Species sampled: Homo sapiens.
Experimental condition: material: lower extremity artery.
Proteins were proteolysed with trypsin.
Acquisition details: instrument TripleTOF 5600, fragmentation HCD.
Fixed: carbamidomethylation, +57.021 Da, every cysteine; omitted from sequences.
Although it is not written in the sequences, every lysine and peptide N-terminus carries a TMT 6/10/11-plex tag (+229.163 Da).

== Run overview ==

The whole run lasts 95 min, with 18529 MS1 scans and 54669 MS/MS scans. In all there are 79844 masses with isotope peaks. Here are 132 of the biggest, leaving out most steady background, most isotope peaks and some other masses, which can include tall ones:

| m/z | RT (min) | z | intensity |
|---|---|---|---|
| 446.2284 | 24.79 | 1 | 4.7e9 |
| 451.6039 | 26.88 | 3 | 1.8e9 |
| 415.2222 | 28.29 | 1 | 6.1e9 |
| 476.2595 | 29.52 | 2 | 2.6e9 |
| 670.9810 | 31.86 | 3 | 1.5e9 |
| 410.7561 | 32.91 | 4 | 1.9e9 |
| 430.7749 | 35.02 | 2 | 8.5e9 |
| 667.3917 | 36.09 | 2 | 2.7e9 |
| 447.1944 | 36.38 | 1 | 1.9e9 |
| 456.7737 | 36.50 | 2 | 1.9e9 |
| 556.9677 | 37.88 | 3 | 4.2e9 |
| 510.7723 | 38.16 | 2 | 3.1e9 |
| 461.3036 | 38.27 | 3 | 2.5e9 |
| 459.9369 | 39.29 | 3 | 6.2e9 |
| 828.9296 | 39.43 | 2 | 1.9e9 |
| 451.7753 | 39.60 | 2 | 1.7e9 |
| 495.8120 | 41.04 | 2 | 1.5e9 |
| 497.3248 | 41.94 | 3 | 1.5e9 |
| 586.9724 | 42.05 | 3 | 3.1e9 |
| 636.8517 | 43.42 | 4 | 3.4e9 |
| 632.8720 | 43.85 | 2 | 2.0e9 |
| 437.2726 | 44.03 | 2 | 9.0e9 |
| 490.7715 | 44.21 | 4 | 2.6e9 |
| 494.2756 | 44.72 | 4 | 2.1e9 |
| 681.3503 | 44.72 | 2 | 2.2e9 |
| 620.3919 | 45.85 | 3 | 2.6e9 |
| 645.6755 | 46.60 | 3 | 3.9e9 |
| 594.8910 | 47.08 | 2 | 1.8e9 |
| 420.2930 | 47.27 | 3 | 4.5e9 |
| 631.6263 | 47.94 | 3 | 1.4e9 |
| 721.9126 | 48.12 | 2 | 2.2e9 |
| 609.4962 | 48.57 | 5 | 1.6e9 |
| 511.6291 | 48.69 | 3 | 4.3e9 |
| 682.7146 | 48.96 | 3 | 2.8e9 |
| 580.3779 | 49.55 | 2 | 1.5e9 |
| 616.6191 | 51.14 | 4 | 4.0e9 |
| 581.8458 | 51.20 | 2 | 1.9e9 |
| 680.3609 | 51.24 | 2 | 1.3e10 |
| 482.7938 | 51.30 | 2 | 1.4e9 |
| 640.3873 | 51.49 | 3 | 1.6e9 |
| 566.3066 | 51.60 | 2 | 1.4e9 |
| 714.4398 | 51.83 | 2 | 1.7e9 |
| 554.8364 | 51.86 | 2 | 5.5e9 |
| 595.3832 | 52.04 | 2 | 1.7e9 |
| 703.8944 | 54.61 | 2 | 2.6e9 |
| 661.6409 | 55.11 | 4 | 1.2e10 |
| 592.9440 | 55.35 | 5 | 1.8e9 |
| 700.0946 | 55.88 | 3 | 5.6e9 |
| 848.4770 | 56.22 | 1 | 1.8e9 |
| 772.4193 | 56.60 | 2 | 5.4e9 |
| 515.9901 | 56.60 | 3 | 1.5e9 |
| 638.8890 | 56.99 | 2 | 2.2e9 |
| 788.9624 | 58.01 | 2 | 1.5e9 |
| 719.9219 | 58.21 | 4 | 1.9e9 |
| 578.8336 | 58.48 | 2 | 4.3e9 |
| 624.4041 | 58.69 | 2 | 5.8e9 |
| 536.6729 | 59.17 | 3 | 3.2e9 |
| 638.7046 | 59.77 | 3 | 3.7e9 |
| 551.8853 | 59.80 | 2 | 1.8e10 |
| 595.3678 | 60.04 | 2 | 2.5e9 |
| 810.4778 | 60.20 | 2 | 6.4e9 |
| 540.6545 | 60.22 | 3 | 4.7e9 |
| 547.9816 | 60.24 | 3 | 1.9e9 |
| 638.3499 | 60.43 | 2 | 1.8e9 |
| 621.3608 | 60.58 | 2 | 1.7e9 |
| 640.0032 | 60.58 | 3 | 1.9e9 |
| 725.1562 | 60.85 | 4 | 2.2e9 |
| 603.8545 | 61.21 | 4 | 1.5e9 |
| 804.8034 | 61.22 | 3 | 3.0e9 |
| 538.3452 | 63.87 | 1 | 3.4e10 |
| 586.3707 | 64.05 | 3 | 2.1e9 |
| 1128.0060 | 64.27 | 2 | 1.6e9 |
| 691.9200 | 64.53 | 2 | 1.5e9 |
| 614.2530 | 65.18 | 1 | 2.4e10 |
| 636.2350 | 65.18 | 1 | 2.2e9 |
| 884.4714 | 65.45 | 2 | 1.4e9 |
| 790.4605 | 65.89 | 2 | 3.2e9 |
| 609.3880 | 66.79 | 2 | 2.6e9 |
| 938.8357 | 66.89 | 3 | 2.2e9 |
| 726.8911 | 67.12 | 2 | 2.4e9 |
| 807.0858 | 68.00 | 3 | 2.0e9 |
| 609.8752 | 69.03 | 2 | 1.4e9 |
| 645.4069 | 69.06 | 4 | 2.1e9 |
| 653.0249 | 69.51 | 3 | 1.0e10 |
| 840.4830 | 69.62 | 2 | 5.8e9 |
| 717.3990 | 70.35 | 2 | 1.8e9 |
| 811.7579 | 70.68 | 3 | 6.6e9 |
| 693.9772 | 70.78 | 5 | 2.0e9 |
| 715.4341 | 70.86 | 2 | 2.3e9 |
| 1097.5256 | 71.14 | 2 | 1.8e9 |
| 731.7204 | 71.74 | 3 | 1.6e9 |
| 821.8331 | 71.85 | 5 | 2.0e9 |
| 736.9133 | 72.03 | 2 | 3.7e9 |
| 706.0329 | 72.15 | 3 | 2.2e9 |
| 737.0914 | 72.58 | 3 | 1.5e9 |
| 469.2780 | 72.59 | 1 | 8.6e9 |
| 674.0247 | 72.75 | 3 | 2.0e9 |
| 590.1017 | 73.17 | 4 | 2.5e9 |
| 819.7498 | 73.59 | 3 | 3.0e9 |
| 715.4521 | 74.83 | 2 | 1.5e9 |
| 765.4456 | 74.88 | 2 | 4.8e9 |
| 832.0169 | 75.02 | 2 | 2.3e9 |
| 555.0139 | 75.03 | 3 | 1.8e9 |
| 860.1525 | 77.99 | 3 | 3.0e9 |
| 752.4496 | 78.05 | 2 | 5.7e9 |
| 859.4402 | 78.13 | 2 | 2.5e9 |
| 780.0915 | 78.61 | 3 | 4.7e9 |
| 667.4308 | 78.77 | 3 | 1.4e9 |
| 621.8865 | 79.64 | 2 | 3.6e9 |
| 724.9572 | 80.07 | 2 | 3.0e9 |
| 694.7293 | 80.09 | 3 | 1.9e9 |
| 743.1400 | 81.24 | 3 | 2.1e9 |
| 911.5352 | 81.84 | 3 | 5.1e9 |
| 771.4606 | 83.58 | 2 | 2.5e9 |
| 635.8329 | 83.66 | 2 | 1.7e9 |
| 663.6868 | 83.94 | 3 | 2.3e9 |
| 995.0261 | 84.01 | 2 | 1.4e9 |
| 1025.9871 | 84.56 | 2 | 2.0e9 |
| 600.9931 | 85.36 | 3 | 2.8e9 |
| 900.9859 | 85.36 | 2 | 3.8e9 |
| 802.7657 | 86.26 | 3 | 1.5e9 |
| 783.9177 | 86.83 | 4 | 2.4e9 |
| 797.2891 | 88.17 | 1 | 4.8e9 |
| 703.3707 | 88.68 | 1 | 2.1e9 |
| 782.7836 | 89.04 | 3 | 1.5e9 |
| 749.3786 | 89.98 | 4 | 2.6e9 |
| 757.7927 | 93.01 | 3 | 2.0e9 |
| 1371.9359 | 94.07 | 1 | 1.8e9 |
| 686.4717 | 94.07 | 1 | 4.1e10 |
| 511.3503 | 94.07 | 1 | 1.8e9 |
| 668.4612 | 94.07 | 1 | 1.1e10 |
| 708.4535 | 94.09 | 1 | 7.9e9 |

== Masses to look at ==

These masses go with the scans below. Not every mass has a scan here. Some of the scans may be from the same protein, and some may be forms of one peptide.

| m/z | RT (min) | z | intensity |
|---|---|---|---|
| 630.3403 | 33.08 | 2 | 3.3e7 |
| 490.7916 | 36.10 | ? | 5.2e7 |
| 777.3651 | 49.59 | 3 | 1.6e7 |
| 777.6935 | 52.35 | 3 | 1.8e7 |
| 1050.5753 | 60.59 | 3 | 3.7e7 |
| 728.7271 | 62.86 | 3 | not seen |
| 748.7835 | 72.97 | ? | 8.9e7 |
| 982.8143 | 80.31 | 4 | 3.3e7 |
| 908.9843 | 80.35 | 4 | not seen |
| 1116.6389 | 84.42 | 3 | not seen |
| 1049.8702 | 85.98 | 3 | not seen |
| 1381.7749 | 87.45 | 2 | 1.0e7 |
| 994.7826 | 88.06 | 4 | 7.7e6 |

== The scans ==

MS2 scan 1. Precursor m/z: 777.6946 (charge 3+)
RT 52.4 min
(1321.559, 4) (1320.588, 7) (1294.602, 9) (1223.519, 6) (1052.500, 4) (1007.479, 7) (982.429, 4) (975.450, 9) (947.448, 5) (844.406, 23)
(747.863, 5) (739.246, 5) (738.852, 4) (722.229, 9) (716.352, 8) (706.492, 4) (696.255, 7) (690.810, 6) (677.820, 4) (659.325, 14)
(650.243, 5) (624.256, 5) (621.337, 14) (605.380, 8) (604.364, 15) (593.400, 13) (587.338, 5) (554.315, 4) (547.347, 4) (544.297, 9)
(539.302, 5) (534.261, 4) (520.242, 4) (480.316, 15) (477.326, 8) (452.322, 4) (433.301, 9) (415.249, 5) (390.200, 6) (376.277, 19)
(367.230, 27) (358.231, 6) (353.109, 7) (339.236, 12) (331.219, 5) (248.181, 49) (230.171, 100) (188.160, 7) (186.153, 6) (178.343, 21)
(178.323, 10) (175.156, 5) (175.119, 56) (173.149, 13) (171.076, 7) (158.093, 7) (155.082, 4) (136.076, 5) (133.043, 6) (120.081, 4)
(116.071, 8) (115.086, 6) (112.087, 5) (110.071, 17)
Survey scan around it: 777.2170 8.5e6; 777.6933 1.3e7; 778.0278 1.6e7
Ion assignments:
m/z 230.171: whole tag
m/z 844.406: b6
m/z 376.277: y1
m/z 604.364: y4
m/z 659.325: b4
m/z 544.297: b3
m/z 433.301: y2
m/z 975.450: b7
m/z 716.352: b5
m/z 358.231: b1
m/z 133.043: Imm-C(cam)
m/z 947.448: a7
m/z 587.338: y4-NH3
m/z 415.249: b2
m/z 547.347: y3
Best match: QGEN[Deamidated]GQMMSCTCLGNGK (99%)
Protein: Fibronectin (FN1, P02751)

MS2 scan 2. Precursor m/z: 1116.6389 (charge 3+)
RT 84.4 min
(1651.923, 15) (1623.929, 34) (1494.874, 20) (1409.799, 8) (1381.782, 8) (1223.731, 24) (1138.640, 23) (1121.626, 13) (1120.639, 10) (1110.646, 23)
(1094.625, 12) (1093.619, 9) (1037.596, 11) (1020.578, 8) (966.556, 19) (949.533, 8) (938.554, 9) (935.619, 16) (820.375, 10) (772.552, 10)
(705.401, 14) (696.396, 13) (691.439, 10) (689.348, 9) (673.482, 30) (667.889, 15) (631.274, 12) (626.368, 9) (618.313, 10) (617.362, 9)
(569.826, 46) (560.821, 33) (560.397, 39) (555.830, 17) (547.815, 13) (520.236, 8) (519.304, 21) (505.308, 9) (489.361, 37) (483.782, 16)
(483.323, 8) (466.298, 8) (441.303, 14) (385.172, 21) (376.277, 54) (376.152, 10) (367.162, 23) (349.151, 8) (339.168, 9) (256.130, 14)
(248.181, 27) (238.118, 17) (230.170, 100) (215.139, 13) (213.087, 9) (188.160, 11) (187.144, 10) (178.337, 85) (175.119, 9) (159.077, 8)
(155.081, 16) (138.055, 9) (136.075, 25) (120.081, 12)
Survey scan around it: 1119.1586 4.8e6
Ion assignments:
m/z 230.170: whole tag
m/z 376.277: y1
m/z 569.826: b9 2+
m/z 560.397: y3
m/z 489.361: y2
m/z 1623.929: a14
m/z 560.821: b9-H2O 2+
m/z 673.482: y4
m/z 136.075: Imm-Y
m/z 1110.646: a9
m/z 1138.640: b9
m/z 385.172: internal EPGT
m/z 519.304: b8 2+
m/z 966.556: b7
m/z 238.118: internal PGT-H2O
m/z 483.782: b7 2+
m/z 155.081: internal PG
m/z 935.619: y6
m/z 1651.923: b14
m/z 667.889: b11-H2O 2+
m/z 705.401: b12 2+
m/z 256.130: internal PGT
m/z 1121.626: b9-NH3
m/z 215.139: internal TI
m/z 696.396: b12-H2O 2+
m/z 1037.596: b8
m/z 1120.639: b9-H2O
m/z 187.144: internal TI-CO
m/z 772.552: y5
m/z 626.368: b10 2+
m/z 617.362: b10-H2O 2+
m/z 1409.799: b12
m/z 483.323: b2
m/z 1020.578: b8-NH3
m/z 466.298: b2-NH3
m/z 159.077: internal TG
m/z 949.533: b7-NH3
Best match: PRPGVTEATITGLEPGTEYTIYVIALK (99%)
Protein: Fibronectin (FN1, P02751)

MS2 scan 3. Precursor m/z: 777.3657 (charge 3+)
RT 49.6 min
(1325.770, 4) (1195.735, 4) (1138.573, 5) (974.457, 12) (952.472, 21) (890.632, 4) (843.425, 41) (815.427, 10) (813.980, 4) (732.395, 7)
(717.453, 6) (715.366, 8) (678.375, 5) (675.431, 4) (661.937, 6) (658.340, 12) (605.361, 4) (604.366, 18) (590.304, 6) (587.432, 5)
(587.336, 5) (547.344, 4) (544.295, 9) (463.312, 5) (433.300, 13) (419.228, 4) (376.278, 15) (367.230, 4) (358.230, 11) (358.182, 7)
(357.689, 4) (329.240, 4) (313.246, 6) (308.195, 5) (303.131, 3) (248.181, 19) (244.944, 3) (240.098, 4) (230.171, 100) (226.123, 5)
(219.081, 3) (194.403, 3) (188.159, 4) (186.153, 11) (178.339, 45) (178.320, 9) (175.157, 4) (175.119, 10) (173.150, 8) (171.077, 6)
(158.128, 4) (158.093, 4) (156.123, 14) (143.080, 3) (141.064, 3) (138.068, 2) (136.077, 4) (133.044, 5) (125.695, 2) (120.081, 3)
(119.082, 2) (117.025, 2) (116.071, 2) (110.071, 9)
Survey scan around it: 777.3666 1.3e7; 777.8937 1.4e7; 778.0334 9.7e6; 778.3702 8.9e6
Relative to scan 1, the neutral mass is about 0.99 Da lighter. Recurring here: scan 1's b1, b3, y1, y2, y3 and y4. Shifted by that mass: scan 1's b4 to 658.340, b5 to 715.366, b6 to 843.425, b7 to 974.457.
Ion assignments:
m/z 230.171: whole tag
m/z 843.425: b6
m/z 604.366: y4
m/z 376.278: y1
m/z 433.300: y2
m/z 974.457: b7
m/z 658.340: b4
m/z 358.230: b1
m/z 815.427: a6
m/z 544.295: b3
m/z 715.366: b5
m/z 717.453: y5
m/z 133.044: Imm-C(cam)
m/z 587.336: y4-NH3
m/z 1138.573: y8
m/z 547.344: y3
Best match: QGENGQMMSCTCLGNGK (99%)
Protein: Fibronectin (FN1, P02751)

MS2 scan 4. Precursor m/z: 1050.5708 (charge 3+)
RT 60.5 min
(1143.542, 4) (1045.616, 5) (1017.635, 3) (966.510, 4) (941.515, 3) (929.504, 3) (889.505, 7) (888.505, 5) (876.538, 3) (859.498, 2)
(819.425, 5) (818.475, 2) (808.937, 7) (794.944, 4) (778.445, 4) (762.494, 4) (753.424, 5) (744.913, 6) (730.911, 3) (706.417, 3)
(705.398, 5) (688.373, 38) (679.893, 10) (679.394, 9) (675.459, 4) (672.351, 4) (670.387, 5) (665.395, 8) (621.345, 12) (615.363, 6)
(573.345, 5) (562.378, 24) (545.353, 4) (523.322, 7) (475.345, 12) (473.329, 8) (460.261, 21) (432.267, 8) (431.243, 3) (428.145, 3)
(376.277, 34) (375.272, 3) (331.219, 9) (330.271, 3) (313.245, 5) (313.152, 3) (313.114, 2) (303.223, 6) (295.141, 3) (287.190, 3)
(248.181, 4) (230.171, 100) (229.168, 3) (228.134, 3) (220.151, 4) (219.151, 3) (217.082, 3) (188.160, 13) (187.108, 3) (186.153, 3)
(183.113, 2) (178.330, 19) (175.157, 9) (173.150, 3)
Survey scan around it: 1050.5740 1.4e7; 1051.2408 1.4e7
Ion assignments:
m/z 230.171: whole tag
m/z 688.373: b4
m/z 376.277: y1
m/z 562.378: y3
m/z 460.261: b2
m/z 475.345: y2
m/z 679.893: b8 2+ iso1
m/z 679.394: b8 2+
m/z 331.219: b1
m/z 432.267: a2
m/z 808.937: b10 2+
m/z 523.322: b5 2+
m/z 744.913: b9 2+
m/z 615.363: b7 2+
m/z 303.223: a1
m/z 573.345: b3
m/z 670.387: b8-H2O 2+
m/z 545.353: a3
m/z 675.459: y4
m/z 762.494: y5
m/z 966.510: b13 2+
m/z 876.538: y6
m/z 313.152: internal PSQ
m/z 217.082: internal TD
m/z 187.108: internal SV
m/z 295.141: internal PSQ-H2O
m/z 228.134: internal QV
Best match: TEIDKPSQMQVTDVQDNSISVK (99%)
Protein: Fibronectin (FN1, P02751)

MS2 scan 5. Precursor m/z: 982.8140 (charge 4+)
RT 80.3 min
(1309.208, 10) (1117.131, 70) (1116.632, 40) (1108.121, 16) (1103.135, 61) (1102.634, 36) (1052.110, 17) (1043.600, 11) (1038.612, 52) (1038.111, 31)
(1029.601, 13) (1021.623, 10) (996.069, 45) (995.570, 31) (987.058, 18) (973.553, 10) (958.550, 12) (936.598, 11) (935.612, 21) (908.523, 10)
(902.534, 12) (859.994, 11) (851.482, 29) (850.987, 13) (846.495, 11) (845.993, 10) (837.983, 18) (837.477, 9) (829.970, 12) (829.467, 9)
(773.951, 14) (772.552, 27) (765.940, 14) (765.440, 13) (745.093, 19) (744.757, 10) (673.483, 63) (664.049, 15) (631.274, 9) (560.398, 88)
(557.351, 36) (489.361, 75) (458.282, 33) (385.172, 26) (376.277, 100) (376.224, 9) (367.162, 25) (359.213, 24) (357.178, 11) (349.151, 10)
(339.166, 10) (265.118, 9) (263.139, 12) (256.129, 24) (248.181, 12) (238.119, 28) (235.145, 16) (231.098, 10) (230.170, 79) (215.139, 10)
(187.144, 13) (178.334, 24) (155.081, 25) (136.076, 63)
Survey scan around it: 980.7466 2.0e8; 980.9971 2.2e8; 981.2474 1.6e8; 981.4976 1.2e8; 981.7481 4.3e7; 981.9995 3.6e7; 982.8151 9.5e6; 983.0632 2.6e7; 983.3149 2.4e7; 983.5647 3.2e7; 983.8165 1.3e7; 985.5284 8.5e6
Against scan 2, the neutral mass is about 580.33 Da heavier. Shared peaks include that scan's y1, y2, y3, y4, y5 and y6. Moved by the same mass, divided by the ion's charge: scan 2's b7 2+ to 773.951 (b12 2+ here), b9 2+ to 859.994 (b14 2+ here), b12 2+ to 995.570 (b17 2+ here).
Ion assignments:
m/z 376.277: y1
m/z 560.398: y3
m/z 230.170: whole tag
m/z 489.361: y2
m/z 1117.131: b19 2+ iso1
m/z 136.076: Imm-Y
m/z 673.483: y4
m/z 996.069: b17 2+ iso1
m/z 1116.632: b19 2+
m/z 557.351: b3
m/z 458.282: b2
m/z 995.570: b17 2+
m/z 851.482: b14-NH3 2+
m/z 238.119: internal PGT-H2O
m/z 772.552: y5
m/z 385.172: internal EPGT
m/z 155.081: internal PG
m/z 359.213: b1
m/z 256.129: internal PGT
m/z 935.612: y6
m/z 745.093: b19 3+ iso1
m/z 987.058: b17-NH3 2+
m/z 1052.110: b18 2+
m/z 235.145: internal YV-CO
m/z 1108.121: b19-NH3 2+
m/z 664.049: b17 3+
m/z 773.951: b12 2+
m/z 765.940: b12-NH3 2+ iso1
m/z 850.987: b14-H2O 2+
m/z 187.144: internal TI-CO
m/z 765.440: b12-NH3 2+
m/z 263.139: internal YV
m/z 958.550: b16-NH3 2+
m/z 1043.600: b18-NH3 2+
m/z 859.994: b14 2+
m/z 231.098: internal TE
m/z 744.757: b19 3+
m/z 215.139: internal TI
m/z 265.118: internal YT
m/z 376.224: internal IYV
Best match: EVVPRPRPGVTEATITGLEPGTEYTIYVIALK (90%)
Protein: Fibronectin (FN1, P02751)

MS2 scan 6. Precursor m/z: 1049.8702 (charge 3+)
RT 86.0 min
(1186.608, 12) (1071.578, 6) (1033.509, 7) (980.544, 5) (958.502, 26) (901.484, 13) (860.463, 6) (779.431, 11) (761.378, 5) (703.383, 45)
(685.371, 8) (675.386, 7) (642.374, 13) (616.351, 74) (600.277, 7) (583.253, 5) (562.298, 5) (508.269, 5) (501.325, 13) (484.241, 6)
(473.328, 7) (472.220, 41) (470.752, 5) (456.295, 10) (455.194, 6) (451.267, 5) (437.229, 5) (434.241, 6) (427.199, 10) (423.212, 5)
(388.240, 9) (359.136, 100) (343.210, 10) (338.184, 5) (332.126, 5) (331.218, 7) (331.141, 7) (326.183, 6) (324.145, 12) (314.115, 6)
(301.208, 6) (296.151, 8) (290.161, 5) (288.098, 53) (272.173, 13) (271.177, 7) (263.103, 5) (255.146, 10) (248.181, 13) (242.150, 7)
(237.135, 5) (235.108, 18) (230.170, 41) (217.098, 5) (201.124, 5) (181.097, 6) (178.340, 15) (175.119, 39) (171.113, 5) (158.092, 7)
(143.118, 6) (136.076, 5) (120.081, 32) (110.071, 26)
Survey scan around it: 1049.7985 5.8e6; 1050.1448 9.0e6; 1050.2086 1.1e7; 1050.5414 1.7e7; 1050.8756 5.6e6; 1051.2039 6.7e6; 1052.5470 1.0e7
Ion assignments:
m/z 616.351: b4
m/z 703.383: b5
m/z 230.170: whole tag
m/z 175.119: y1
m/z 120.081: Imm-F
m/z 958.502: b8
m/z 110.071: Imm-H
m/z 235.108: internal FS
m/z 272.173: y2
m/z 901.484: b7
m/z 642.374: y5
m/z 501.325: b3
m/z 1186.608: b10
m/z 324.145: internal HW
m/z 779.431: y6
m/z 255.146: y2-NH3
m/z 343.210: y3
m/z 456.295: y4
m/z 388.240: b2
m/z 685.371: b5-H2O
m/z 296.151: internal HW-CO
m/z 158.092: y1-NH3
m/z 331.218: b1
m/z 473.328: a3
m/z 675.386: a5
m/z 484.241: internal PTGID
m/z 143.118: internal GL-CO
m/z 326.183: y3-NH3
m/z 338.184: internal TVH
m/z 508.269: internal HWIA
m/z 423.212: internal VHW
m/z 201.124: internal TV
m/z 263.103: internal DF
m/z 217.098: internal FS-H2O
m/z 171.113: internal GL
m/z 437.229: internal HWI
m/z 237.135: internal VH
Best match: TGLDSPTGIDFSDITANSFTVHWIAPR (99%)
Protein: Fibronectin (FN1, P02751)

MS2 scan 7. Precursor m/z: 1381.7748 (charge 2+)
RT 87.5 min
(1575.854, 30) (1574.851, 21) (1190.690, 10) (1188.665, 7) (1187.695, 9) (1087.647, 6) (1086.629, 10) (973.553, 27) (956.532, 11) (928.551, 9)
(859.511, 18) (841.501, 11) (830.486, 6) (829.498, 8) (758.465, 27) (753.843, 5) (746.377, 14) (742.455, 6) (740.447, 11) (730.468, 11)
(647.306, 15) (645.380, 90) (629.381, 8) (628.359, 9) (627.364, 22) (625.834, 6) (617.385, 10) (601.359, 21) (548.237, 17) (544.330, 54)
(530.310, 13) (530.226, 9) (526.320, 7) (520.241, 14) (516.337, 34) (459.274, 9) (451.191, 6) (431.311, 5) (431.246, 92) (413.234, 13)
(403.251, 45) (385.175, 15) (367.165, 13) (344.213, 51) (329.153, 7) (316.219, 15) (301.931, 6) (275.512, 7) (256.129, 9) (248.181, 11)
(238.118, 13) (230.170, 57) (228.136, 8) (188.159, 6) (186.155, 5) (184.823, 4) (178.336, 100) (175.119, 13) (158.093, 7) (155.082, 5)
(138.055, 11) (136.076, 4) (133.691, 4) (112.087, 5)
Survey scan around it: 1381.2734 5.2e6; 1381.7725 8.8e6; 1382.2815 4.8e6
Ion assignments:
m/z 431.246: b2
m/z 645.380: b4
m/z 230.170: whole tag
m/z 544.330: b3
m/z 344.213: b1
m/z 403.251: a2
m/z 516.337: a3
m/z 1575.854: y15 iso1
m/z 758.465: b5
m/z 973.553: b7
m/z 627.364: b4-H2O
m/z 1574.851: y15
m/z 859.511: b6
m/z 548.237: internal PGTEY
m/z 647.306: internal PGTEYV
m/z 316.219: a1
m/z 385.175: internal PGTE
m/z 413.234: b2-H2O
m/z 175.119: y1
m/z 530.310: y5
m/z 238.118: internal TPG-H2O
m/z 956.532: b7-NH3
m/z 730.468: a5
m/z 740.447: b5-H2O
m/z 841.501: b6-H2O
m/z 1086.629: b8
m/z 617.385: a4
m/z 1190.690: y11
m/z 459.274: y4
m/z 928.551: y9
m/z 1187.695: b9
m/z 256.129: internal TPG
m/z 628.359: b4-NH3
m/z 629.381: y6
m/z 228.136: internal NL
m/z 829.498: y8
m/z 158.093: y1-NH3
m/z 526.320: b3-H2O
m/z 329.153: y3-NH3
m/z 742.455: y7
m/z 155.082: internal PG
m/z 112.087: Imm-R-NH3
m/z 136.076: Imm-Y
Best match: NSITLTNLTPGTEYVVSIVALNGR with an M+1 precursor (99%)
Protein: Fibronectin (FN1, P02751)

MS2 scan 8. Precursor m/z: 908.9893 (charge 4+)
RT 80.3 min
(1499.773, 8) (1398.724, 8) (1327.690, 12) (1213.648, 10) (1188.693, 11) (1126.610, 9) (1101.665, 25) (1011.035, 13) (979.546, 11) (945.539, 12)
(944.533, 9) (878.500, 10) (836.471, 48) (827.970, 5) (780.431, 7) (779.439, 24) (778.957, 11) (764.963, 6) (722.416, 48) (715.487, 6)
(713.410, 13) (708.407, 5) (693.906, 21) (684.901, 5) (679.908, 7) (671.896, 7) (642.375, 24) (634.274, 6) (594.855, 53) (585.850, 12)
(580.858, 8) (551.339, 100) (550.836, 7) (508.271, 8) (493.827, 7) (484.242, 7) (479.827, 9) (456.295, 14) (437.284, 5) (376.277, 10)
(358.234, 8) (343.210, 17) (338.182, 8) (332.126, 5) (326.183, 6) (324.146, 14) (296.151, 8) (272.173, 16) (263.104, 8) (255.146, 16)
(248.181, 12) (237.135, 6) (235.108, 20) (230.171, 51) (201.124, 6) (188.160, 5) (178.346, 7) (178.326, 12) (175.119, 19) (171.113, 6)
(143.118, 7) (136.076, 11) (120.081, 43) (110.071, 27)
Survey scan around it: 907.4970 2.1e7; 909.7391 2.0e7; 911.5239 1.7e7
Compared with scan 6, this peptide measures about 485.34 Da heavier. The peaks in common include that scan's y1, y2, y3, y4, y5 and y6.
Ion assignments:
m/z 551.339: b6 2+
m/z 594.855: b7 2+
m/z 230.171: whole tag
m/z 722.416: b10 2+
m/z 836.471: b12 2+
m/z 120.081: Imm-F
m/z 110.071: Imm-H
m/z 1101.665: b6
m/z 642.375: y5
m/z 779.439: y6
m/z 693.906: b9 2+
m/z 235.108: internal FS
m/z 175.119: y1
m/z 343.210: y3
m/z 272.173: y2
m/z 255.146: y2-NH3
m/z 324.146: internal HW
m/z 456.295: y4
m/z 1011.035: b15 2+
m/z 713.410: b10-H2O 2+
m/z 1327.690: y11
m/z 585.850: b7-H2O 2+
m/z 1188.693: b7
m/z 778.957: b11 2+
m/z 979.546: y8
m/z 878.500: y7
m/z 1213.648: y10
m/z 1126.610: y9
m/z 338.182: internal TVH
m/z 263.104: internal DF
m/z 508.271: internal HWIA
m/z 296.151: internal HW-CO
m/z 358.234: b1
m/z 1398.724: y12
m/z 1499.773: y13
m/z 493.827: b5 2+
m/z 143.118: internal GL-CO
m/z 484.242: internal PTGID
m/z 201.124: internal TV
m/z 715.487: b2
m/z 326.183: y3-NH3
m/z 171.113: internal GL
m/z 237.135: internal VH
m/z 437.284: b4 2+
m/z 684.901: b9-H2O 2+
Best match: QKTGLDSPTGIDFSDITANSFTVHWIAPR (99%)
Protein: Fibronectin (FN1, P02751)

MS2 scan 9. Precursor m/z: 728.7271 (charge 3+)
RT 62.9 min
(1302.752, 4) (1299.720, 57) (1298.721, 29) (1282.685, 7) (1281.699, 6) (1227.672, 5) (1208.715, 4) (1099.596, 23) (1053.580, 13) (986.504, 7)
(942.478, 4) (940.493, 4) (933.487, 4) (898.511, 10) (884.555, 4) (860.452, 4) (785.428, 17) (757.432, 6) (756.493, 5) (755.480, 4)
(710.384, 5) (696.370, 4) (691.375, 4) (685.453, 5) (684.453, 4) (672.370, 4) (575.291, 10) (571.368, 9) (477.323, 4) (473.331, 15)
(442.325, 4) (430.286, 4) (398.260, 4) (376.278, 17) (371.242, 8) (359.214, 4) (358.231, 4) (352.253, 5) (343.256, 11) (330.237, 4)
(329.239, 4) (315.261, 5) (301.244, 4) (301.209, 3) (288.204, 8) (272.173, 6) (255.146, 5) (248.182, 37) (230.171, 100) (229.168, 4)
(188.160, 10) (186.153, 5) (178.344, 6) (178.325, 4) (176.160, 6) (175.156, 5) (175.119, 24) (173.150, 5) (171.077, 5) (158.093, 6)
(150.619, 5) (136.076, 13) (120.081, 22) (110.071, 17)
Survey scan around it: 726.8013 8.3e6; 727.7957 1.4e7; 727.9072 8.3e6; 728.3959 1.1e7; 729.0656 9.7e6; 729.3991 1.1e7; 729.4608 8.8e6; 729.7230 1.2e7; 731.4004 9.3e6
Ion assignments:
m/z 230.171: whole tag
m/z 175.119: y1
m/z 785.428: b5
m/z 575.291: b3
m/z 898.511: b6
m/z 371.242: y3
m/z 272.173: y2
m/z 158.093: y1-NH3
m/z 757.432: a5
m/z 255.146: y2-NH3
m/z 672.370: y6
m/z 691.375: y13-H2O 2+
m/z 860.452: y8
m/z 359.214: b1
Best match: EESPLLIGQQSTVSDVPR (99%)
Protein: Fibronectin (FN1, P02751)

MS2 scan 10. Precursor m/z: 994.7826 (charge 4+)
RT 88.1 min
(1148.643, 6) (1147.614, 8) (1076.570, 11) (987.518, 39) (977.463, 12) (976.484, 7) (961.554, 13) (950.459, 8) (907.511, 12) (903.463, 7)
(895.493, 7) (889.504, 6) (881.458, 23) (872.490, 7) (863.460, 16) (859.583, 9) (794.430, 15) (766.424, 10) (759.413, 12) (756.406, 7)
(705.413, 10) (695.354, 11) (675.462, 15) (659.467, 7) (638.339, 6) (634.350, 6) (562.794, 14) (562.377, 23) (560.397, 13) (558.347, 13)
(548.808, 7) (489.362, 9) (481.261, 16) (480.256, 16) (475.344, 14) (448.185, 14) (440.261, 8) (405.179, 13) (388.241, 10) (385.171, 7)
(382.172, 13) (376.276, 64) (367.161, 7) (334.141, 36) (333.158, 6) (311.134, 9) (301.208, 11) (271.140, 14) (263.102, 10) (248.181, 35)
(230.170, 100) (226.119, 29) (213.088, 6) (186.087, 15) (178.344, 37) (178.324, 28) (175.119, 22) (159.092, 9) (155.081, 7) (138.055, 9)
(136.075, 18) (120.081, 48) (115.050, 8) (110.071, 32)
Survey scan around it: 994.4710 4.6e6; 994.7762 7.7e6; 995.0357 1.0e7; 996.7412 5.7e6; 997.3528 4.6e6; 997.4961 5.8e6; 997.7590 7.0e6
Ion assignments:
m/z 230.170: whole tag
m/z 120.081: Imm-F
m/z 175.119: y1
m/z 136.075: Imm-Y
m/z 558.347: b4
m/z 907.511: b7
m/z 301.208: b1
m/z 705.413: b5
m/z 159.092: Imm-W
m/z 440.261: y4
m/z 1148.643: b9
m/z 889.504: b7-H2O
Best match: ATGVFTTLQPGSSIPPYNTEVTETTIVITWTPAPR with an M+1 precursor (60%)
Protein: Fibronectin (FN1, P02751), if the peptide is right

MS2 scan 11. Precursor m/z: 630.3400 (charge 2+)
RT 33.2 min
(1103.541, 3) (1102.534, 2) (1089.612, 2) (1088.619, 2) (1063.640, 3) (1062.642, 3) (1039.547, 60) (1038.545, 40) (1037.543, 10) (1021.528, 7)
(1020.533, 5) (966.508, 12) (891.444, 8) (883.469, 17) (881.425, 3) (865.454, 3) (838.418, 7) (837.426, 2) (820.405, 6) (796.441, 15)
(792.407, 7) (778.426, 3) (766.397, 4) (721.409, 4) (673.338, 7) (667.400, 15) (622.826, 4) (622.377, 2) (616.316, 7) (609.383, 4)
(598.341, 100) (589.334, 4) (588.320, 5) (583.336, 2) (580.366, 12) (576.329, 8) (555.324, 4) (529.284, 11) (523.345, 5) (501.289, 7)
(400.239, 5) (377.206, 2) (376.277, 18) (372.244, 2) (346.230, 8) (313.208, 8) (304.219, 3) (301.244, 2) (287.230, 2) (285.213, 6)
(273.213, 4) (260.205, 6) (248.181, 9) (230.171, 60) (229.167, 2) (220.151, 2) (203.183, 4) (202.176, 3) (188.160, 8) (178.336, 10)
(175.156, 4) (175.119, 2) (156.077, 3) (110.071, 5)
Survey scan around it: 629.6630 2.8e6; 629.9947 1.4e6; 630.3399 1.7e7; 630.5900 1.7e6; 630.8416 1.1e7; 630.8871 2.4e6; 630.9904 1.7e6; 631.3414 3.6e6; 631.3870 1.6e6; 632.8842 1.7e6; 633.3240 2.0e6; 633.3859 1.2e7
Ion assignments:
m/z 598.341: parent-CH4SO 2+
m/z 230.171: whole tag
m/z 376.277: y1
m/z 883.469: y6
m/z 796.441: y5
m/z 667.400: y4
m/z 580.366: y3
m/z 529.284: b3-CH4SO
m/z 673.338: b5-CH4SO
m/z 616.316: b4-CH4SO
m/z 820.405: b6-CH4SO
m/z 523.345: y2
m/z 400.239: b2-CH4SO
m/z 778.426: y5-H2O
m/z 865.454: y6-H2O
m/z 377.206: b1
Best match: M[Oxidation]SESGFK (90%)
Protein: Fibronectin (FN1, P02751)

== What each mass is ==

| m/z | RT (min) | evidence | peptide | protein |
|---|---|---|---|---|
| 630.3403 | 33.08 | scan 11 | M[Oxidation]SESGFK | FN1 |
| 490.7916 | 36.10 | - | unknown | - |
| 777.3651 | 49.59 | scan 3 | QGENGQMMSCTCLGNGK | FN1 |
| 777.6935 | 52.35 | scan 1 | QGEN[Deamidated]GQMMSCTCLGNGK | FN1 |
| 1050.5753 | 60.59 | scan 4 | TEIDKPSQMQVTDVQDNSISVK | FN1 |
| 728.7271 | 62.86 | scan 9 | EESPLLIGQQSTVSDVPR | FN1 |
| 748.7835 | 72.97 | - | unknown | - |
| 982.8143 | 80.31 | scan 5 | EVVPRPRPGVTEATITGLEPGTEYTIYVIALK | FN1 |
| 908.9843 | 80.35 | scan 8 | QKTGLDSPTGIDFSDITANSFTVHWIAPR | FN1 |
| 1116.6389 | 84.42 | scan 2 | PRPGVTEATITGLEPGTEYTIYVIALK | FN1 |
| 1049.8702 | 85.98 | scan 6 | TGLDSPTGIDFSDITANSFTVHWIAPR | FN1 |
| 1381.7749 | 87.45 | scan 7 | NSITLTNLTPGTEYVVSIVALNGR with an M+1 precursor | FN1 |
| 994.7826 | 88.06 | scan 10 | ATGVFTTLQPGSSIPPYNTEVTETTIVITWTPAPR with an M+1 precursor (uncertain) | FN1, if the peptide is right |

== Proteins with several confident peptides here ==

- Scans 1, 2, 3, 4, 5, 6, 7, 8, 9 and 11: 9 peptides of Fibronectin (FN1, P02751). These scans cover residues 1445-1473, 1502-1543, 1631-1652, 2037-2068, 2315-2321 and 2358-2374 of its 2477 residues. Scan 10 may belong here too.